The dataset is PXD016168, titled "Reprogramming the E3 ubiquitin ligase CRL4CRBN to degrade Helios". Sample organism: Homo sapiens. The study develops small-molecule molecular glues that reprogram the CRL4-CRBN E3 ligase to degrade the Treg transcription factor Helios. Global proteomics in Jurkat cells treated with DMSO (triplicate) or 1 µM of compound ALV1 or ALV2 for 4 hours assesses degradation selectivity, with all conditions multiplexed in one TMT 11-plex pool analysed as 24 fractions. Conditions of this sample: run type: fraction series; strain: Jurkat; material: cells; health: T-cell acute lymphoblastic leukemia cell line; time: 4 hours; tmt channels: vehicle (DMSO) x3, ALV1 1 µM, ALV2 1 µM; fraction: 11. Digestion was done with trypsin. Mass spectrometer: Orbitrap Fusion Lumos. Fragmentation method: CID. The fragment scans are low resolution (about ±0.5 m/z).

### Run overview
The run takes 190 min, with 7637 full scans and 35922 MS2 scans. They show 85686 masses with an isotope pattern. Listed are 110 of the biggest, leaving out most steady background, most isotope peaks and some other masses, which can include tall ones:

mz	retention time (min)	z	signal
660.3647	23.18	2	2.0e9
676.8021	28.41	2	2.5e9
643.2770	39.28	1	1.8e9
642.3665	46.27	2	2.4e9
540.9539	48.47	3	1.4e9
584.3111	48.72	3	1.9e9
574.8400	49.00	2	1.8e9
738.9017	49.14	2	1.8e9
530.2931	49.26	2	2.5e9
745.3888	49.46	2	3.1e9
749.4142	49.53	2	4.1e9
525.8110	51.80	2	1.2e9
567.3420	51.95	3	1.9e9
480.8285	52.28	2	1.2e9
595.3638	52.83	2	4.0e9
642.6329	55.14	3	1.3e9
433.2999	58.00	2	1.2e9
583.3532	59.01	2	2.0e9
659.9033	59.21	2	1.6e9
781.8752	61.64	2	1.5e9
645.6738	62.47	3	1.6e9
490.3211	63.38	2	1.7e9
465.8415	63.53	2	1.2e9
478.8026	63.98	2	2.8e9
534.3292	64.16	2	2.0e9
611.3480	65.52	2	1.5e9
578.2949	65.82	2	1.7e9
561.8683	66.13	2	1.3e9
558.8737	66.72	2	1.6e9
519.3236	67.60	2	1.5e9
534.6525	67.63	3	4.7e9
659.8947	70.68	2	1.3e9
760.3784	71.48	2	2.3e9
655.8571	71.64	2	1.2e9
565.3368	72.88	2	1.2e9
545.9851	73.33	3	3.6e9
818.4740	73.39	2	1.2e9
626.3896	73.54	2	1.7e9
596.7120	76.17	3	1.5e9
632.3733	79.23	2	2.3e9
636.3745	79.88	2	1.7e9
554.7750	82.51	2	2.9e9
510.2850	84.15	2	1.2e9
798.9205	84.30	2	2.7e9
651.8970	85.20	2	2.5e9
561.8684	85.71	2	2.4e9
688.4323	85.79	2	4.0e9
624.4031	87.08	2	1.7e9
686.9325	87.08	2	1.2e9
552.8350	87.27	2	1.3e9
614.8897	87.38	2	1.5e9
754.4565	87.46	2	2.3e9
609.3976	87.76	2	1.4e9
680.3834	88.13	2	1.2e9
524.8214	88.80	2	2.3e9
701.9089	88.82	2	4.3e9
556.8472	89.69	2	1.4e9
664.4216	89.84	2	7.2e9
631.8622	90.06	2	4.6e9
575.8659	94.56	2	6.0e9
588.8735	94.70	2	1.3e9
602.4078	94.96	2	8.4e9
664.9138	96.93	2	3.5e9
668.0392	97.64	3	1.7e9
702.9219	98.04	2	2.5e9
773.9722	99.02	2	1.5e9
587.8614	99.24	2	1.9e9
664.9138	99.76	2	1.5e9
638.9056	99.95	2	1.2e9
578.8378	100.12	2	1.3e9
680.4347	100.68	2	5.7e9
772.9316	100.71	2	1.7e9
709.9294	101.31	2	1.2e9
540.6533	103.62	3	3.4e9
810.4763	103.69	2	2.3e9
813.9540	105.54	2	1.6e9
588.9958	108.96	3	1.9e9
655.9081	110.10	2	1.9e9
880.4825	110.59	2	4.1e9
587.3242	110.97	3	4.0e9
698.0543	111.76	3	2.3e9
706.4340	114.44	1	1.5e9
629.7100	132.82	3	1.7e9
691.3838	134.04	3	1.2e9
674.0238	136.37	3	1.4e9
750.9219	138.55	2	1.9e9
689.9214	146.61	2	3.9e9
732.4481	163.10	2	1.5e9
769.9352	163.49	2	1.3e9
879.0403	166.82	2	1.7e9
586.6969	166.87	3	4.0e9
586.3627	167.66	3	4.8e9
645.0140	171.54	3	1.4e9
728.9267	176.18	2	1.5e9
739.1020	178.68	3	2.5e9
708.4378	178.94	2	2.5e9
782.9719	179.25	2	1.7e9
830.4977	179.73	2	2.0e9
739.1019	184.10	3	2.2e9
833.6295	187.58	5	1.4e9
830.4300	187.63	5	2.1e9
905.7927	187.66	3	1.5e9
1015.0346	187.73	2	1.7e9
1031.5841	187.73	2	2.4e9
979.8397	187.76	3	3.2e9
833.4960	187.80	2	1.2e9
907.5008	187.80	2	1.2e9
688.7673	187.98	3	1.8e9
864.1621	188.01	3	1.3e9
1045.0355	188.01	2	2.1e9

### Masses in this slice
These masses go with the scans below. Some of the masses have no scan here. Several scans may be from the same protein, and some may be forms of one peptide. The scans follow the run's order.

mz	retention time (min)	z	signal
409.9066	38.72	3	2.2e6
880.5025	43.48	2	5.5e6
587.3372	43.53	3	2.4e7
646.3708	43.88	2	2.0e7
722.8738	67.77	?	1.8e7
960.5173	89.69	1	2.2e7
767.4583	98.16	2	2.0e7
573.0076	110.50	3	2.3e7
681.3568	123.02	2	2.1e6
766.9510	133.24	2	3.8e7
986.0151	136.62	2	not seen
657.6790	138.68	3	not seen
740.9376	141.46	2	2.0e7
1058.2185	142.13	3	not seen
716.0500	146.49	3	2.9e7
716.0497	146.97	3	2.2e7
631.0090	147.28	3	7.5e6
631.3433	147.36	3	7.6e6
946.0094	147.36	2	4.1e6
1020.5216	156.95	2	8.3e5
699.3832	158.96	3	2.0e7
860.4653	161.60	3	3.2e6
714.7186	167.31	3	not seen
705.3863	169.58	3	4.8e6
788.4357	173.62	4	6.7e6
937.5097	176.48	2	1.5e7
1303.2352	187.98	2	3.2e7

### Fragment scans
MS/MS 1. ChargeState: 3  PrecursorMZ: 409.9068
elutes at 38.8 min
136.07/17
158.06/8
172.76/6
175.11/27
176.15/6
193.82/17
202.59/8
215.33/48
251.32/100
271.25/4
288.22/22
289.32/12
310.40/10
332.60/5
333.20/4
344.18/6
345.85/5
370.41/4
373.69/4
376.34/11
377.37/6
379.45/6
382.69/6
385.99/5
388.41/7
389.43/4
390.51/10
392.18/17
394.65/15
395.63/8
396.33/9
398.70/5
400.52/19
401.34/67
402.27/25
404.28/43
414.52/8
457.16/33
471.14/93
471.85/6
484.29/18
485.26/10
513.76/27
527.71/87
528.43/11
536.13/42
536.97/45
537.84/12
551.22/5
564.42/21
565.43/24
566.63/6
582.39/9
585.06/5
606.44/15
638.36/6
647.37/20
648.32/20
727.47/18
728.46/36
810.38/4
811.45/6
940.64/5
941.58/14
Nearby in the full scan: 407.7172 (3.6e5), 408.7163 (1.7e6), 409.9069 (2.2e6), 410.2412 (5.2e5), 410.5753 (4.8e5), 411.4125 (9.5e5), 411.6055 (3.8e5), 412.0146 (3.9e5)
Rank 1: (+229.16)-RDYYLIR (99%)
Source protein: Vam6/Vps39-like protein (VPS39, Q96JC1)
Identified fragments:
175.11 y1
288.22 y2
401.34 y3
564.42 y4
727.47 y5
193.82 b1++
251.32 b2++
414.52 b4++
940.64 b5
471.14 b5++
527.71 b6++
158.06 y1-NH3
271.25 y2-NH3
484.29 b2-NH3
647.37 b3-NH3
404.28 prec-H2O+++
136.07 immonium Y
402.27 y3 isotope

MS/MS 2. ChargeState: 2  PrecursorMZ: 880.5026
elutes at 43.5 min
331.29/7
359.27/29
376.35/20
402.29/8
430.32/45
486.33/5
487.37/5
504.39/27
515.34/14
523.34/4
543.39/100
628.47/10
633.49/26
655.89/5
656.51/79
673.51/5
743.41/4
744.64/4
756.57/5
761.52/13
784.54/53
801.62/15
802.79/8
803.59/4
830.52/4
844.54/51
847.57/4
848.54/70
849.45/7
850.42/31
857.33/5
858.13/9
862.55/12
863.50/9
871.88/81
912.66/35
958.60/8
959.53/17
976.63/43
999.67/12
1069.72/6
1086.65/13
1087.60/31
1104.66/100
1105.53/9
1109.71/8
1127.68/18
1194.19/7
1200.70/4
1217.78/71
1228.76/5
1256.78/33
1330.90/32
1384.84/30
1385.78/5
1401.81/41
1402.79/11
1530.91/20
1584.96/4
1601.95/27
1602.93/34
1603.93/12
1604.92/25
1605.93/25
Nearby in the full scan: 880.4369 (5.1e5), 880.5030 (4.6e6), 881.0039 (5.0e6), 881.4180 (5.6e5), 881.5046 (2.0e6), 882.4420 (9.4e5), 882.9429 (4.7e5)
Rank 1: (+229.16)-EALIQQSQEQK(+229.16) (99%)
Source protein: Coiled-coil domain-containing protein 91 (CCDC91, Q7Z6B0)
Identified fragments:
376.35 y1
504.39 y2
633.49 y3
761.52 y4
848.54 y5
976.63 y6
1104.66 y7
1217.78 y8
1330.90 y9
1401.81 y10
359.27 b1
430.32 b2
543.39 b3
656.51 b4
784.54 b5
912.66 b6
999.67 b7
1127.68 b8
1256.78 b9
1384.84 b10
486.33 y2-H2O
487.37 y2-NH3
743.41 y4-H2O
830.52 y5-H2O
958.60 y6-H2O
959.53 y6-NH3
1086.65 y7-H2O
1087.60 y7-NH3
1200.70 y8-NH3
1109.71 b8-H2O
331.29 a1
402.29 a2
515.34 a3
628.47 a4
756.57 a5
1228.76 a9
871.88 prec-H2O++
849.45 y5 isotope
1105.53 y7 isotope
1385.78 b10 isotope
1402.79 y10 isotope

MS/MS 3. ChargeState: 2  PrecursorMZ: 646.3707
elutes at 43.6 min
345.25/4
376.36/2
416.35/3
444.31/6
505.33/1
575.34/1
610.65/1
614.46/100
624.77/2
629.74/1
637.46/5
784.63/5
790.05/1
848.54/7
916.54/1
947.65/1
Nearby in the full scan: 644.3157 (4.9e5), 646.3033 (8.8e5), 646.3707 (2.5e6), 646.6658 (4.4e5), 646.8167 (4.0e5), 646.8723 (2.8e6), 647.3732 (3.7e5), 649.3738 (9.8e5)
Rank 1: (+229.16)-DVPM(+15.99)VEK(+229.16) (99%)
Source protein: AP-3 complex subunit delta-1 (AP3D1, O14617)
Identified fragments:
376.36 y1
505.33 y2
848.54 y5
345.25 b1
444.31 b2
916.54 b6
416.35 a2
637.46 prec-H2O++

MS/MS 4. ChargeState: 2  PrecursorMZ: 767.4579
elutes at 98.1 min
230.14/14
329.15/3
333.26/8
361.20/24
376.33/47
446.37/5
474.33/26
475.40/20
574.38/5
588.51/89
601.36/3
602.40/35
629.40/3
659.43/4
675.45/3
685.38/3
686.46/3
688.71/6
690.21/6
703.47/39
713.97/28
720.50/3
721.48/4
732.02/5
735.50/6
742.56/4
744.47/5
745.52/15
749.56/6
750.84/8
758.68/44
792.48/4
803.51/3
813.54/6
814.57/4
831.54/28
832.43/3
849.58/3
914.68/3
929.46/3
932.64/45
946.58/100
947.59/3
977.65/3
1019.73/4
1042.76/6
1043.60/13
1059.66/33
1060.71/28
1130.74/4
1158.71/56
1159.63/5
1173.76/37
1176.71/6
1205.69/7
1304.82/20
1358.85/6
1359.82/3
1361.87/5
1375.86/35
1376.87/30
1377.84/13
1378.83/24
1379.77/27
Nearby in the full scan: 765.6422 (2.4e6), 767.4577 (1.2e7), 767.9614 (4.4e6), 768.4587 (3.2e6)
Rank 1: (+229.16)-MLQTQDLVK(+229.16) (99%)
Source protein: Delta(3,5)-Delta(2,4)-dienoyl-CoA isomerase, mitochondrial (ECH1, Q13011)
Identified fragments:
376.33 y1
475.40 y2
588.51 y3
703.47 y4
932.64 y6
1060.71 y7
1173.76 y8
361.20 b1
474.33 b2
602.40 b3
946.58 b6
1059.66 b7
1158.71 b8
914.68 y6-H2O
1042.76 y7-H2O
1043.60 y7-NH3
929.46 b6-NH3
333.26 a1
446.37 a2
574.38 a3
675.45 a4
803.51 a5
1130.74 a8
831.54 y5 or b5
758.68 prec-H2O++
947.59 b6 isotope
1159.63 b8 isotope

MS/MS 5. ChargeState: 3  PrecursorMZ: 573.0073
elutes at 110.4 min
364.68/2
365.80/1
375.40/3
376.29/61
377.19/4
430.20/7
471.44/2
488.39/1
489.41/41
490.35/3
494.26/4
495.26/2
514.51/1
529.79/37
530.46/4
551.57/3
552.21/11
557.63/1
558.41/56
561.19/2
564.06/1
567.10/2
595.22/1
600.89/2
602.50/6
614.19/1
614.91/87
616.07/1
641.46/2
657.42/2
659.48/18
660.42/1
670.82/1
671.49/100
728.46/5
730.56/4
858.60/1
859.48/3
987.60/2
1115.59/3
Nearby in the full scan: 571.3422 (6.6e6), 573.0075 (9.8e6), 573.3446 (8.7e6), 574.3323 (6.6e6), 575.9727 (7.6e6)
Rank 1: (+229.16)-EQVAAMQAGLLK(+229.16) (99%)
Source protein: E3 ubiquitin-protein ligase HECTD3 (HECTD3, Q5T447)
Identified fragments:
376.29 y1
489.41 y2
602.50 y3
659.48 y4
730.56 y5
858.60 y6
657.42 b4
728.46 b5
859.48 b6
494.26 b7++
529.79 b8++
1115.59 b9
614.91 b10++
671.49 b11++
471.44 y2-H2O
558.41 a3 or b9++
377.19 y1 isotope
490.35 y2 isotope
660.42 y4 isotope

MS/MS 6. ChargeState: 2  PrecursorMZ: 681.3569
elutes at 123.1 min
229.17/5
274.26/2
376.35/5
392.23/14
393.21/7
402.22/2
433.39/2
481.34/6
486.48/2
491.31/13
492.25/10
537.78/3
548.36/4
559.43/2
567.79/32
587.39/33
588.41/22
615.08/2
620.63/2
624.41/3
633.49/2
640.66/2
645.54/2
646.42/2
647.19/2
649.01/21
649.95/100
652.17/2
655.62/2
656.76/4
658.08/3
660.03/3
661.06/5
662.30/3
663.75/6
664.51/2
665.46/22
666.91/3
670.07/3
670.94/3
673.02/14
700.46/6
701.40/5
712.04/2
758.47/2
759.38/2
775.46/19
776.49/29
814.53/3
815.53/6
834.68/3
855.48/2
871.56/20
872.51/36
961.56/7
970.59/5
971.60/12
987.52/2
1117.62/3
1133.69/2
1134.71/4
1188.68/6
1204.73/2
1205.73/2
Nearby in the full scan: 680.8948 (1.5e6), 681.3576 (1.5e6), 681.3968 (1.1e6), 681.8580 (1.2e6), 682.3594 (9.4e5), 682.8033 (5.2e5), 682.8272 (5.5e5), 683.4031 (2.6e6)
Rank 1: (+229.16)-DDNSNPGGK(+229.16) (95%)
Source protein: Secretogranin-3 (SCG3, Q8WXD2)
Identified fragments:
376.35 y1
433.39 y2
587.39 y4
775.46 b5
872.51 b6
758.47 b5-NH3
855.48 b6-NH3

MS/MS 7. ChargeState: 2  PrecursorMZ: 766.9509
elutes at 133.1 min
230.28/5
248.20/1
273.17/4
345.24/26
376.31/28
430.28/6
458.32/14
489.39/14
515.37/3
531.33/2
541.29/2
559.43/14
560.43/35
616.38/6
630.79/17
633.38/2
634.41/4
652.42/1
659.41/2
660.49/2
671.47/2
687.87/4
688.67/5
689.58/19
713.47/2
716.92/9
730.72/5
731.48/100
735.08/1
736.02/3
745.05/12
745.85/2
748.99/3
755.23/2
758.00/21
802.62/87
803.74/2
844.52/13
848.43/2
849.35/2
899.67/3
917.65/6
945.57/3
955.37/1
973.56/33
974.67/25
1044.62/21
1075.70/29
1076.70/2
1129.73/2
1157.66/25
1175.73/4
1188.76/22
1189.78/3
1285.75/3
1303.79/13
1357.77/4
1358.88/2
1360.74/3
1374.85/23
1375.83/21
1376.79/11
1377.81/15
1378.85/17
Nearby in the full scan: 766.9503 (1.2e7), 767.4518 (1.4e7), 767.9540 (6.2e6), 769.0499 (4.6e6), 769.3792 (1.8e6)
Rank 1: (+229.16)-DLTGDLEALK(+229.16) (99%)
Source protein: Rho GDP-dissociation inhibitor 2 (ARHGDIB, P52566)
Identified fragments:
376.31 y1
489.39 y2
560.43 y3
689.58 y4
802.62 y5
917.65 y6
974.67 y7
1075.70 y8
1188.76 y9
345.24 b1
458.32 b2
559.43 b3
616.38 b4
731.48 b5
844.52 b6
973.56 b7
1044.62 b8
1157.66 b9
671.47 y4-H2O
899.67 y6-H2O
713.47 b5-H2O
430.28 a2
531.33 a3
945.57 a7
1129.73 a9
758.00 prec-H2O++
803.74 y5 isotope
1076.70 y8 isotope
1189.78 y9 isotope

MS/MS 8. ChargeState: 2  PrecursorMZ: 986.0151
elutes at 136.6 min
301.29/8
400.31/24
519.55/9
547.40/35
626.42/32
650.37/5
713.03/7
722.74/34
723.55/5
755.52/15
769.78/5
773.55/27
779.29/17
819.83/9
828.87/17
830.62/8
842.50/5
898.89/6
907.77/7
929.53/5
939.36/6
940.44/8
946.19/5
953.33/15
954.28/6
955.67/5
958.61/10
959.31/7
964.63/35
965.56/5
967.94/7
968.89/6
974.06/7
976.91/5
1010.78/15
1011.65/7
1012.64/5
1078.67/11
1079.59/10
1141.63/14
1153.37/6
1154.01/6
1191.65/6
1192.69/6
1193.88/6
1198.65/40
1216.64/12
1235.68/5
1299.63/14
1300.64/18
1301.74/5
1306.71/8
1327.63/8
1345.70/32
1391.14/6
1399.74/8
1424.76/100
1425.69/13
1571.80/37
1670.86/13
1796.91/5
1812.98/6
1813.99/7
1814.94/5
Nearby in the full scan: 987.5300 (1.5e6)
Rank 1: (+229.16)-AVFPEGPC(+57.02)EEPLQLR (99%)
Source protein: Arf-GAP with Rho-GAP domain, ANK repeat and PH domain-containing protein 1 (ARAP1, Q96P48)
Identified fragments:
626.42 y5
1141.63 y9
1198.65 y10
1424.76 y12
713.03 y12++
1571.80 y13
1670.86 y14
301.29 b1
400.31 b2
547.40 b3
773.55 b5
830.62 b6
1216.64 b9
1345.70 b10
1796.91 b14
519.55 a3
755.52 y6 or b5-H2O
1425.69 y12 isotope

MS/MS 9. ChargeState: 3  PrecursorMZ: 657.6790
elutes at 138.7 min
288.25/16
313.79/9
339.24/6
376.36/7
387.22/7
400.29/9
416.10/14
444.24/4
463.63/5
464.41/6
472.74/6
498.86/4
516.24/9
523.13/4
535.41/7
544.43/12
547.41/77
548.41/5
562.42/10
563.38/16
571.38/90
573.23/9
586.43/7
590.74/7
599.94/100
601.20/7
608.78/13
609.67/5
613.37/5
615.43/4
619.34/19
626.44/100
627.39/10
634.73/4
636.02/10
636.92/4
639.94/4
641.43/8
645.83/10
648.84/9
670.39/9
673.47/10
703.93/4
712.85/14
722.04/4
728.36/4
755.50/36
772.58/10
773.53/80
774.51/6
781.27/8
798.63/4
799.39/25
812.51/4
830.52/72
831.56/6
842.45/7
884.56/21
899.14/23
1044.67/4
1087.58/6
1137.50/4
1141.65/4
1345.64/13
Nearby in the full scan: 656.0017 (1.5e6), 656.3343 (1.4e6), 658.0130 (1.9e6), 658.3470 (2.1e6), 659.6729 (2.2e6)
The same neutral mass as scan 8, in a different charge state, but 2 min later. Recurring here: that scan's b2, b3, b5, b6, b10, y5 and y9.
Rank 1: (+229.16)-AVFPEGPC(+57.02)EEPLQLR (99%)
Source protein: Arf-GAP with Rho-GAP domain, ANK repeat and PH domain-containing protein 1 (ARAP1, Q96P48)
Identified fragments:
288.25 y2
626.44 y5
313.79 y5++
755.50 y6
884.56 y7
1044.67 y8
1141.65 y9
571.38 y9++
599.94 y10++
400.29 b2
547.41 b3
773.53 b5
830.52 b6
464.41 b7++
1087.58 b8
544.43 b8++
608.78 b9++
1345.64 b10
673.47 b10++
722.04 b11++
842.45 b13++
899.14 b14++
562.42 y9-H2O++
703.93 y12-H2O++
812.51 b6-H2O
535.41 b8-H2O++
712.85 y12++ or b11-H2O++
548.41 b3 isotope
627.39 y5 isotope
774.51 b5 isotope
831.56 b6 isotope

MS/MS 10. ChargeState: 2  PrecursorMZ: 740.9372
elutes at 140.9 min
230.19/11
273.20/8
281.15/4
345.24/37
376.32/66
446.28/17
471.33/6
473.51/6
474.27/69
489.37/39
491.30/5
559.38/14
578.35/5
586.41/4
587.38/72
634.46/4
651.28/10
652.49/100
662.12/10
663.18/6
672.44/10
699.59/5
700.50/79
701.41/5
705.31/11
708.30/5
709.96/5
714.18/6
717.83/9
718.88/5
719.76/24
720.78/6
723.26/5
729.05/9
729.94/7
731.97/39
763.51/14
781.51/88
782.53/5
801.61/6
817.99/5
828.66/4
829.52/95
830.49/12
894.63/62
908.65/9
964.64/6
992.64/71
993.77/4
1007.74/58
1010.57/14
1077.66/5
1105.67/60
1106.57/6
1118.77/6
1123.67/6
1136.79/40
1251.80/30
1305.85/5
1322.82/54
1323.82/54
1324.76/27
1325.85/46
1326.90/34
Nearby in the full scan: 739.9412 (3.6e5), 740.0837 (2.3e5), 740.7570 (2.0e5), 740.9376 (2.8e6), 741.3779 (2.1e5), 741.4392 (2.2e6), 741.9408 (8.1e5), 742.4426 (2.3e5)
Rank 1: (+229.16)-DELIEYIK(+229.16) (99%)
Source protein: Coiled-coil domain-containing protein 91 (CCDC91, Q7Z6B0)
Identified fragments:
376.32 y1
489.37 y2
652.49 y3
781.51 y4
894.63 y5
1007.74 y6
1136.79 y7
345.24 b1
474.27 b2
587.38 b3
700.50 b4
829.52 b5
992.64 b6
1105.67 b7
471.33 y2-H2O
634.46 y3-H2O
763.51 y4-H2O
1118.77 y7-H2O
446.28 a2
559.38 a3
672.44 a4
801.61 a5
964.64 a6
1077.66 a7
731.97 prec-H2O++
701.41 b4 isotope
782.53 y4 isotope
830.49 b5 isotope
993.77 b6 isotope
1106.57 b7 isotope

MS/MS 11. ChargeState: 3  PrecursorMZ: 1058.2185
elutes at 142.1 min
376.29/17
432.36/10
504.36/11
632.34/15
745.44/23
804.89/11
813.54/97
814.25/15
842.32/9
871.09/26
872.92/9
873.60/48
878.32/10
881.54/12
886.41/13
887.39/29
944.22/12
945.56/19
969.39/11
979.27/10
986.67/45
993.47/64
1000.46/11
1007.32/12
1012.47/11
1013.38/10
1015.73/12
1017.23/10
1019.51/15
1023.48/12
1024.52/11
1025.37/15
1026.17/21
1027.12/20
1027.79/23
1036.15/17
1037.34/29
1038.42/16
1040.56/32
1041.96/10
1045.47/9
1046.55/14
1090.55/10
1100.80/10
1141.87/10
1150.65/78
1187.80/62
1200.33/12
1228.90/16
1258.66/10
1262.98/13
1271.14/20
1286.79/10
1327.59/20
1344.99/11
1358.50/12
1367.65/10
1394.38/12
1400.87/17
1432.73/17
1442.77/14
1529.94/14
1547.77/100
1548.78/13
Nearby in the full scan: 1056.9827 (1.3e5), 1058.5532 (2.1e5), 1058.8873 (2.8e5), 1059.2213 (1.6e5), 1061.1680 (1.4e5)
Rank 1: (+229.16)-SN(+0.98)GTIALVDDSEDPGANVSNIQLQQK(+229.16) (90%)
Source protein: Coiled-coil domain-containing protein 91 (CCDC91, Q7Z6B0)
Identified fragments:
376.29 y1
504.36 y2
632.34 y3
745.44 y4
873.60 y5
986.67 y6
1100.80 y7
1187.80 y8
1286.79 y9
1400.87 y10
813.54 y13++
871.09 y14++
979.27 y16++
1200.33 y20++
432.36 b2
1432.73 b12
1547.77 b13
944.22 b17++
993.47 b18++
1150.65 b21++
1271.14 b23++
1548.78 b13 isotope

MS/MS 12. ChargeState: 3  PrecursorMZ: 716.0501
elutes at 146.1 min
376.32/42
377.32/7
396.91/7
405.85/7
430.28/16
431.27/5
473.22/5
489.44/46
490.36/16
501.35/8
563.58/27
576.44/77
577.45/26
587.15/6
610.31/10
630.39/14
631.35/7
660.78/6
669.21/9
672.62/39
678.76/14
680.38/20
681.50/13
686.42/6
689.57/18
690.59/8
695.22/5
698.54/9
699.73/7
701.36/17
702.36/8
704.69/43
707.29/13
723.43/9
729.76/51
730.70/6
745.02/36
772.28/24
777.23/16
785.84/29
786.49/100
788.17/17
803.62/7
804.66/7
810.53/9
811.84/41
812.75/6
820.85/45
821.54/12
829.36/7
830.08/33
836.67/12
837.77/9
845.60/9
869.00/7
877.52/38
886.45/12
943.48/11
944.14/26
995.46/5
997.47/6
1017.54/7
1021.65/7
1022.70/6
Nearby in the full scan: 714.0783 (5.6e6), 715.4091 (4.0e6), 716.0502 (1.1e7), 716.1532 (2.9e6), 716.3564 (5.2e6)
Rank 1: (+229.16)-QDHLSWEW(+31.99)NLSIK(+229.16) (80%); alternatively (+229.16)-QDHLSW(+31.99)EWNLSIK(+229.16) (5%)
Source protein: Rho GDP-dissociation inhibitor 2 (ARHGDIB, P52566)
Identified fragments (best match):
376.32 y1
489.44 y2
576.44 y3
689.57 y4
803.62 y5
1021.65 y6
669.21 y8++
473.22 b2
610.31 b3
723.43 b4
810.53 b5
405.85 b5++
563.58 b7++
672.62 b8++
729.76 b9++
785.84 b10++
377.32 y1 isotope
490.36 y2 isotope
577.45 y3 isotope
690.59 y4 isotope
1022.70 y6 isotope

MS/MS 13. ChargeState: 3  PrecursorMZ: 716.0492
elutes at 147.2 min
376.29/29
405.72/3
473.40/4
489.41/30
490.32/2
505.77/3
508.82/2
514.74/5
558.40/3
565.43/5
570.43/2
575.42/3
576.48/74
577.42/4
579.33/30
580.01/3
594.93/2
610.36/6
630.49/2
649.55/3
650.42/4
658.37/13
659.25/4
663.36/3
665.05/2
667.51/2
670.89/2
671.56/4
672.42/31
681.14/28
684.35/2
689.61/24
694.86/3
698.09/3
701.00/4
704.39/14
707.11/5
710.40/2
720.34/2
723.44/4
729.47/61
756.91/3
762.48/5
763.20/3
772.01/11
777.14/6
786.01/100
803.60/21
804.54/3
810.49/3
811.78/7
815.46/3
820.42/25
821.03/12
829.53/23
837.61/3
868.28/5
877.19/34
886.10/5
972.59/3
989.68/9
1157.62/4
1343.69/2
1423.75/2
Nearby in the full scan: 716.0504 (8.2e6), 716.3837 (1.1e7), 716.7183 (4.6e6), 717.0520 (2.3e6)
Rank 1: (+229.16)-QDHLSW(+31.99)EWNLSIK(+229.16) (90%)
Source protein: Rho GDP-dissociation inhibitor 2 (ARHGDIB, P52566)
Identified fragments:
376.29 y1
489.41 y2
576.48 y3
689.61 y4
803.60 y5
989.68 y6
1423.75 y9
837.61 y11++
473.40 b2
610.36 b3
723.44 b4
810.49 b5
514.74 b6++
1157.62 b7
579.33 b7++
1343.69 b8
672.42 b8++
729.47 b9++
786.01 b10++
829.53 b11++
671.56 y4-H2O
505.77 b6-H2O++
663.36 b8-H2O++
820.42 b11-H2O++
877.19 b12-H2O++
490.32 y2 isotope
577.42 y3 isotope
804.54 y5 isotope

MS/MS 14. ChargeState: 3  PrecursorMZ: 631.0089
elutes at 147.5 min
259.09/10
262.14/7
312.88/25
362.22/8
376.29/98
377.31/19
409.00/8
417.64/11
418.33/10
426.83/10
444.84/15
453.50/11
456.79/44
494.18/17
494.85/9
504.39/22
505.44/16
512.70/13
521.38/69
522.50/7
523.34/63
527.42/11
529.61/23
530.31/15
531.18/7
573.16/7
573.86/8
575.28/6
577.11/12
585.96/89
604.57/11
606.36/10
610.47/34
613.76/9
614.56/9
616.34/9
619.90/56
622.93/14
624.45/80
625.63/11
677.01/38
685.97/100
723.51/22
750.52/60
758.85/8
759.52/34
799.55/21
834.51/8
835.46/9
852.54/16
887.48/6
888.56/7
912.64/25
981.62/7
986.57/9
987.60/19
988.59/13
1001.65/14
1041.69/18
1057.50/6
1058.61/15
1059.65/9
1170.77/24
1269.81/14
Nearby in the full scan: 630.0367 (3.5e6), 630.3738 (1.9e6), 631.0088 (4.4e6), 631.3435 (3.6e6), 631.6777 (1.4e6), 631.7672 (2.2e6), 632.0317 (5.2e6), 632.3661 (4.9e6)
Rank 1: (+229.16)-LWWDGVASDQQK(+229.16) (99%)
Source protein: Epididymis-specific alpha-mannosidase (MAN2B2, Q9Y2E5)
Identified fragments:
376.29 y1
504.39 y2
834.51 y5
453.50 y6++
887.48 b5
986.57 b6
1057.50 b7
573.16 b8++
758.85 b11++
888.56 y6-NH3
529.61 b7++ or b2
377.31 y1 isotope

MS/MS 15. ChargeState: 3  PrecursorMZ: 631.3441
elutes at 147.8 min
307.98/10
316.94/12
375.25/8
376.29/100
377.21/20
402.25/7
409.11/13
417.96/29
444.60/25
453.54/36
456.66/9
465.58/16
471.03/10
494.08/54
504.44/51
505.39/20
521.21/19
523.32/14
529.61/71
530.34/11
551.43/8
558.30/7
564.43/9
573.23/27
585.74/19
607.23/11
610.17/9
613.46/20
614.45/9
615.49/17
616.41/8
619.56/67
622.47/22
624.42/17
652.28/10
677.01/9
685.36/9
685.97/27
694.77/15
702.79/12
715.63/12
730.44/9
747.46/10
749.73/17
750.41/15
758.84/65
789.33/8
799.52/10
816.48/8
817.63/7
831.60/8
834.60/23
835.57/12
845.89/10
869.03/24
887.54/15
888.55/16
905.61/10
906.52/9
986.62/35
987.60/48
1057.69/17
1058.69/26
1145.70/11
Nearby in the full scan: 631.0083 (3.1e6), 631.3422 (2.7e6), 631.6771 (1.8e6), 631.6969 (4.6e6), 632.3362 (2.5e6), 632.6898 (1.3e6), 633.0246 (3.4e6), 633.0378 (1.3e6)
Rank 1: (+229.16)-LWWDGVASDQQK(+229.16) with an M+1 precursor (99%)
Source protein: Epididymis-specific alpha-mannosidase (MAN2B2, Q9Y2E5)
Identified fragments:
376.29 y1
504.44 y2
316.94 y3++
747.46 y4
834.60 y5
417.96 y5++
905.61 y6
453.54 y6++
715.63 b3
887.54 b5
986.62 b6
494.08 b6++
1057.69 b7
573.23 b8++
694.77 b10++
758.84 b11++
615.49 y3-NH3
730.44 y4-NH3
816.48 y5-H2O
529.61 b7++ or b2
377.21 y1 isotope
505.39 y2 isotope
616.41 y3-NH3 isotope
835.57 y5 isotope

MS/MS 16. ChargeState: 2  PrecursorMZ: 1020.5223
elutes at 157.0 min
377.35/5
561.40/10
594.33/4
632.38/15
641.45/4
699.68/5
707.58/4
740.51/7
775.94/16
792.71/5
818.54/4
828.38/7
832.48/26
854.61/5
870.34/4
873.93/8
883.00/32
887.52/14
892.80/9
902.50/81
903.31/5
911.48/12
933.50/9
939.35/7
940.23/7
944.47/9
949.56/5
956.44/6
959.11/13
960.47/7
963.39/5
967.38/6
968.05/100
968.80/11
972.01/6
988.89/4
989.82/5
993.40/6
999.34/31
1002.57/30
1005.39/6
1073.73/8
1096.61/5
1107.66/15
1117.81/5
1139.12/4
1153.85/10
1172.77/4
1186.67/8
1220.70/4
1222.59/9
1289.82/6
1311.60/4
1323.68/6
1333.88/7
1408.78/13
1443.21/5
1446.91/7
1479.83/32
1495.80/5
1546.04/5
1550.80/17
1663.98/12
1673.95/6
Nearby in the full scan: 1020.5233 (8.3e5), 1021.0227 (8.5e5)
Rank 1: (+229.16)-DLSSPSQYDTGVALTGLS (99%)
Source protein: AP-3 complex subunit delta-1 (AP3D1, O14617)
Identified fragments:
377.35 y4
561.40 y6
818.54 y9
933.50 y10
1096.61 y11
1311.60 y13
1408.78 y14
1495.80 y15
632.38 b4
944.47 b7
1107.66 b8
1222.59 b9
1323.68 b10
1479.83 b12
1550.80 b13
1663.98 b14

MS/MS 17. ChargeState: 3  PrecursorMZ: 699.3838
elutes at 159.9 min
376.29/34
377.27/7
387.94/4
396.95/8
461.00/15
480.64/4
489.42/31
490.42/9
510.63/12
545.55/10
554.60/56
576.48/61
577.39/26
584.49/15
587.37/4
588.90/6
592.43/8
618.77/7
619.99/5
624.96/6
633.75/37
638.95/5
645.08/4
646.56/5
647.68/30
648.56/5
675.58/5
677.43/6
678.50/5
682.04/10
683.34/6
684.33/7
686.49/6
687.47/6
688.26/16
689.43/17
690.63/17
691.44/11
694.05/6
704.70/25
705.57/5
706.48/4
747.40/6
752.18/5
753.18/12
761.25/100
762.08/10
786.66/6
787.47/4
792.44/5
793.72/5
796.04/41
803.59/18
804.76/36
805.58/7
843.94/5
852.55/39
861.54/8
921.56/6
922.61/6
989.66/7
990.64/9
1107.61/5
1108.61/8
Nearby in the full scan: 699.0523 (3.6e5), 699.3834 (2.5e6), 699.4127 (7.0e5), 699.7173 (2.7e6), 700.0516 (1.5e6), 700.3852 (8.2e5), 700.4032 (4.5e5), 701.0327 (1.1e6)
Compared with scan 13, this peptide measures about 50.00 Da lighter. The peaks in common include scan 13's y1, y2, y3, y4, y5 and y6. Moved by the same mass, divided by the ion's charge: scan 13's b7 to 1107.61, b7++ to 554.60, b8++ to 647.68, b9++ to 704.70, b10++ to 761.25.
Rank 1: (+229.16)-QD(-18.01)HLSWEWNLSIK(+229.16) (80%)
Source protein: Rho GDP-dissociation inhibitor 2 (ARHGDIB, P52566), if the peptide is right
Identified fragments:
376.29 y1
489.42 y2
576.48 y3
689.43 y4
803.59 y5
989.66 y6
753.18 y10++
592.43 b3
792.44 b5
396.95 b5++
1107.61 b7
554.60 b7++
647.68 b8++
704.70 b9++
761.25 b10++
804.76 b11++
545.55 b7-H2O++
377.27 y1 isotope
490.42 y2 isotope
577.39 y3 isotope

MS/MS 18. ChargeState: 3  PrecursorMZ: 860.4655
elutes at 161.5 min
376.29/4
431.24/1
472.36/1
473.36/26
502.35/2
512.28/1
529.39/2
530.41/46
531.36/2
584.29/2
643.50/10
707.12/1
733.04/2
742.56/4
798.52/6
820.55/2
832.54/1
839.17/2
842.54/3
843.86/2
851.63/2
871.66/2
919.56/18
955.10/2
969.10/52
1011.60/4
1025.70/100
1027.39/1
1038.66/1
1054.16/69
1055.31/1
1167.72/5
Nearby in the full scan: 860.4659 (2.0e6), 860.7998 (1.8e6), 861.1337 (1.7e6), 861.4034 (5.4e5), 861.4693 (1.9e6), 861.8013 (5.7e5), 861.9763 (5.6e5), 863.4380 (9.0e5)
Rank 1: (+229.16)-VHVSEEGAEPEAMLEVLGPK(+229.16) (99%)
Source protein: Gelsolin (GSN, Q3SX14, Bos taurus), a common contaminant
Identified fragments:
376.29 y1
473.36 y2
530.41 y3
643.50 y4
742.56 y5
871.66 y6
1167.72 b9
733.04 b12++
919.56 b15++
969.10 b16++
1025.70 b17++
1054.16 b18++
531.36 y3 isotope

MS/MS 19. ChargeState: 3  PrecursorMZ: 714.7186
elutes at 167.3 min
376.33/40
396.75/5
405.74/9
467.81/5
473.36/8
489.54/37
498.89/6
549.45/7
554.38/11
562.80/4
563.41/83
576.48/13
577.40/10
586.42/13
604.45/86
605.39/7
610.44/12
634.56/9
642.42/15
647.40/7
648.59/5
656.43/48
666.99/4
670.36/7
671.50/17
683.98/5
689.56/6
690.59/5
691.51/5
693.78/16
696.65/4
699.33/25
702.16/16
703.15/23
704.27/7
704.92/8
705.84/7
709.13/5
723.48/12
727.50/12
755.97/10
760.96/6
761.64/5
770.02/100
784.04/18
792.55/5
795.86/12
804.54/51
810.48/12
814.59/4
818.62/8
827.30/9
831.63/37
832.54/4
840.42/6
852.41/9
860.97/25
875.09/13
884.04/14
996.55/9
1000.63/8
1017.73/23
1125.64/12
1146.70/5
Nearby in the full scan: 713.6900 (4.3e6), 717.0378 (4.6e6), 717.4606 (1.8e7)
Rank 1: none found

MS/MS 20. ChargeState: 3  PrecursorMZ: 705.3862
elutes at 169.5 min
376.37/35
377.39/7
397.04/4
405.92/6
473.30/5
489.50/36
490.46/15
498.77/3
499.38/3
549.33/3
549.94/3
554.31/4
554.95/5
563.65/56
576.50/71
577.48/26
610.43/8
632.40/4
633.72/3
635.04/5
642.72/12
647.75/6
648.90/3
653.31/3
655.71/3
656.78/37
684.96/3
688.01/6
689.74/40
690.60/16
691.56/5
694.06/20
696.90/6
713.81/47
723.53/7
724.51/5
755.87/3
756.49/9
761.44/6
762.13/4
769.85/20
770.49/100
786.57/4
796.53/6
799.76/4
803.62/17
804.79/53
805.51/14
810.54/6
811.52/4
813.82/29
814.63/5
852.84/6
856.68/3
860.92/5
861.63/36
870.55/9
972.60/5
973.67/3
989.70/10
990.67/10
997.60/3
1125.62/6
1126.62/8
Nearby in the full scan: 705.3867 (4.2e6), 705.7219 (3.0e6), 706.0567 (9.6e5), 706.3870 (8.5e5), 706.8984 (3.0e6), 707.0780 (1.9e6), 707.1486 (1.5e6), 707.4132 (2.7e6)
Compared with scan 13, this peptide measures about 31.99 Da lighter. Recurring here: that scan's b4, b5, y1, y2, y3, y4, y5 and y6. Shifted by that mass, divided by the ion's charge: that scan's b7 to 1125.62, b7++ to 563.65, b8++ to 656.78, b9++ to 713.81, b10++ to 769.85.
Rank 1: (+229.16)-QDHLSWEWNLSIK(+229.16) (99%)
Source protein: Rho GDP-dissociation inhibitor 2 (ARHGDIB, P52566)
Identified fragments:
376.37 y1
489.50 y2
576.50 y3
689.74 y4
803.62 y5
989.70 y6
473.30 b2
610.43 b3
723.53 b4
810.54 b5
1125.62 b7
563.65 b7++
656.78 b8++
713.81 b9++
769.85 b10++
813.82 b11++
786.57 y5-NH3
377.39 y1 isotope
490.46 y2 isotope
577.48 y3 isotope
690.60 y4 isotope

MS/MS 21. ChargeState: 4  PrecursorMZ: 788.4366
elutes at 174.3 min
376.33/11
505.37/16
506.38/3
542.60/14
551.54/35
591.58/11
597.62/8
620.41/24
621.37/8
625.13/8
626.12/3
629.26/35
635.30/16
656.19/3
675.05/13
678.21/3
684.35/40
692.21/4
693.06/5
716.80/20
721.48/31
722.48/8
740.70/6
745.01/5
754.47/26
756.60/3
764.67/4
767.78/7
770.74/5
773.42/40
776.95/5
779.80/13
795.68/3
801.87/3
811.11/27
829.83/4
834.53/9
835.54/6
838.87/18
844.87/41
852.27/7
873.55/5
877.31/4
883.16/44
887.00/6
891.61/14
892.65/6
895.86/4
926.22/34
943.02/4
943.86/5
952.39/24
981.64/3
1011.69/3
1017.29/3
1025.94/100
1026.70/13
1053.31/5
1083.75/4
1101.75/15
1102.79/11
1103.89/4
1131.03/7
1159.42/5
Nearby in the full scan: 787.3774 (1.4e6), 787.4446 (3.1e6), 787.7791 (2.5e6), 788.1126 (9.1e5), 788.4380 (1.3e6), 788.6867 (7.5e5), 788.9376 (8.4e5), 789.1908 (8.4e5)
Rank 1: (+229.16)-AQIQQSTHTHLDISLFPLGLTDEK(+229.16) (99%)
Source protein: Coiled-coil domain-containing protein 91 (CCDC91, Q7Z6B0)
Identified fragments:
376.33 y1
505.37 y2
620.41 y3
721.48 y4
834.53 y5
891.61 y6
1101.75 y8
551.54 y8++
625.13 y9++
795.68 b12++
852.27 b13++
952.39 b15++
635.30 b15+++
1025.94 b16++
684.35 b16+++
754.47 b18+++
1159.42 b19++
773.42 b19+++
811.11 b20+++
844.87 b21+++
883.16 b22+++
926.22 b23+++
873.55 y6-H2O
506.38 y2 isotope
621.37 y3 isotope
722.48 y4 isotope
835.54 y5 isotope
892.65 y6 isotope
1102.79 y8 isotope

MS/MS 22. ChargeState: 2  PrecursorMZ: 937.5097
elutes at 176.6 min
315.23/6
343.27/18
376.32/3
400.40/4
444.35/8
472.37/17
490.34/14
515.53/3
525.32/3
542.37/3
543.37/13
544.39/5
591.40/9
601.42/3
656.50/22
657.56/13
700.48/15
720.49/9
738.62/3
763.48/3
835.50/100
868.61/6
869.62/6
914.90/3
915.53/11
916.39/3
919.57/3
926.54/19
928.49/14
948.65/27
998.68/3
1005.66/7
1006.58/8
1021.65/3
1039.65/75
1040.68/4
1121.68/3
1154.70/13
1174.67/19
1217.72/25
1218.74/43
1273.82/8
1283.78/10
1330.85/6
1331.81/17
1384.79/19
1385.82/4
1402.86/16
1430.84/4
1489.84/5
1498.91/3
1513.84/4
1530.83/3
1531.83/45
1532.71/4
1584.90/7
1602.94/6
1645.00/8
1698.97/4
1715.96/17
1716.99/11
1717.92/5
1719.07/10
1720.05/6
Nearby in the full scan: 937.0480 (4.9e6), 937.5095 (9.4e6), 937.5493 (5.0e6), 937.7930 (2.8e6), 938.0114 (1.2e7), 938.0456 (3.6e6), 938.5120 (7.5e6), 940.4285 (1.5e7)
Rank 1: (+229.16)-IFTEDLPEVESLPR (99%)
Source protein: Vam6/Vps39-like protein (VPS39, Q96JC1)
Identified fragments:
601.42 y5
700.48 y6
926.54 y8
1039.65 y9
1154.70 y10
1283.78 y11
1384.79 y12
1531.83 y13
343.27 b1
490.34 b2
591.40 b3
720.49 b4
835.50 b5
948.65 b6
1174.67 b8
1273.82 b9
1402.86 b10
1489.84 b11
1602.94 b12
1021.65 y9-H2O
1513.84 y13-H2O
1584.90 b12-H2O
315.23 a1
472.37 y4 or b2-H2O
928.49 prec-H2O++
1040.68 y9 isotope
1532.71 y13 isotope

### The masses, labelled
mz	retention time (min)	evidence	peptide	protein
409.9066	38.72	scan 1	(+229.16)-RDYYLIR	VPS39
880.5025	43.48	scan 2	(+229.16)-EALIQQSQEQK(+229.16)	CCDC91
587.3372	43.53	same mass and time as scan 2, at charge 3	(+229.16)-EALIQQSQEQK(+229.16)	CCDC91
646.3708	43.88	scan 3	(+229.16)-DVPM(+15.99)VEK(+229.16)	AP3D1
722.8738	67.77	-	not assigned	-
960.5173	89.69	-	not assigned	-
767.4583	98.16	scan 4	(+229.16)-MLQTQDLVK(+229.16)	ECH1
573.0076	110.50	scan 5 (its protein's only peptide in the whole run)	(+229.16)-EQVAAMQAGLLK(+229.16)	HECTD3 (rests on one peptide)
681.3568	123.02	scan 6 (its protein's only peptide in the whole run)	(+229.16)-DDNSNPGGK(+229.16)	SCG3 (rests on one peptide)
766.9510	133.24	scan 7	(+229.16)-DLTGDLEALK(+229.16)	ARHGDIB
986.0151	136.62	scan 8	(+229.16)-AVFPEGPC(+57.02)EEPLQLR	ARAP1
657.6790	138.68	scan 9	(+229.16)-AVFPEGPC(+57.02)EEPLQLR	ARAP1
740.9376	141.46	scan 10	(+229.16)-DELIEYIK(+229.16)	CCDC91
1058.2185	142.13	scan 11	(+229.16)-SN(+0.98)GTIALVDDSEDPGANVSNIQLQQK(+229.16)	CCDC91
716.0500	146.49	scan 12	(+229.16)-QDHLSWEW(+31.99)NLSIK(+229.16) (site uncertain)	ARHGDIB
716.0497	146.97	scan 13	(+229.16)-QDHLSW(+31.99)EWNLSIK(+229.16)	ARHGDIB
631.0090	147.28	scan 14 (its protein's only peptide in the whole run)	(+229.16)-LWWDGVASDQQK(+229.16)	MAN2B2 (rests on one peptide)
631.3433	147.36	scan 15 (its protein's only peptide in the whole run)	(+229.16)-LWWDGVASDQQK(+229.16) with an M+1 precursor	MAN2B2 (rests on one peptide)
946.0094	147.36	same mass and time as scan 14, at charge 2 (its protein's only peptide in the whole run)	(+229.16)-LWWDGVASDQQK(+229.16)	MAN2B2 (rests on one peptide)
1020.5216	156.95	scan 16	(+229.16)-DLSSPSQYDTGVALTGLS	AP3D1
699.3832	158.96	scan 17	(+229.16)-QD(-18.01)HLSWEWNLSIK(+229.16) (uncertain)	ARHGDIB, if the peptide is right
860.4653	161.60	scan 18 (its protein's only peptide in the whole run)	(+229.16)-VHVSEEGAEPEAMLEVLGPK(+229.16)	GSN of Bos taurus, a contaminant (rests on one peptide)
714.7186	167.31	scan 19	not assigned	-
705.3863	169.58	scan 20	(+229.16)-QDHLSWEWNLSIK(+229.16)	ARHGDIB
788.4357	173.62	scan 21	(+229.16)-AQIQQSTHTHLDISLFPLGLTDEK(+229.16)	CCDC91
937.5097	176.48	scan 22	(+229.16)-IFTEDLPEVESLPR	VPS39
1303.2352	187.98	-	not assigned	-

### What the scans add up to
- Scans 1 and 22: 2 peptides of Vam6/Vps39-like protein (VPS39, Q96JC1). These scans cover residues 183-189 and 572-585 of its 886 residues.
- Scans 2, 10, 11 and 21: 4 peptides of Coiled-coil domain-containing protein 91 (CCDC91, Q7Z6B0). These scans cover residues 88-137, 275-285 and 394-401 of its 441 residues.
- Scans 3 and 16: 2 peptides of AP-3 complex subunit delta-1 (AP3D1, O14617). These scans cover residues 119-136 and 833-839 of its 1153 residues.
- Scans 7, 12, 13 and 20: 2 peptides of Rho GDP-dissociation inhibitor 2 (ARHGDIB, P52566). These scans cover residues 86-95 and 184-196 of its 201 residues. Scan 17 may belong here too.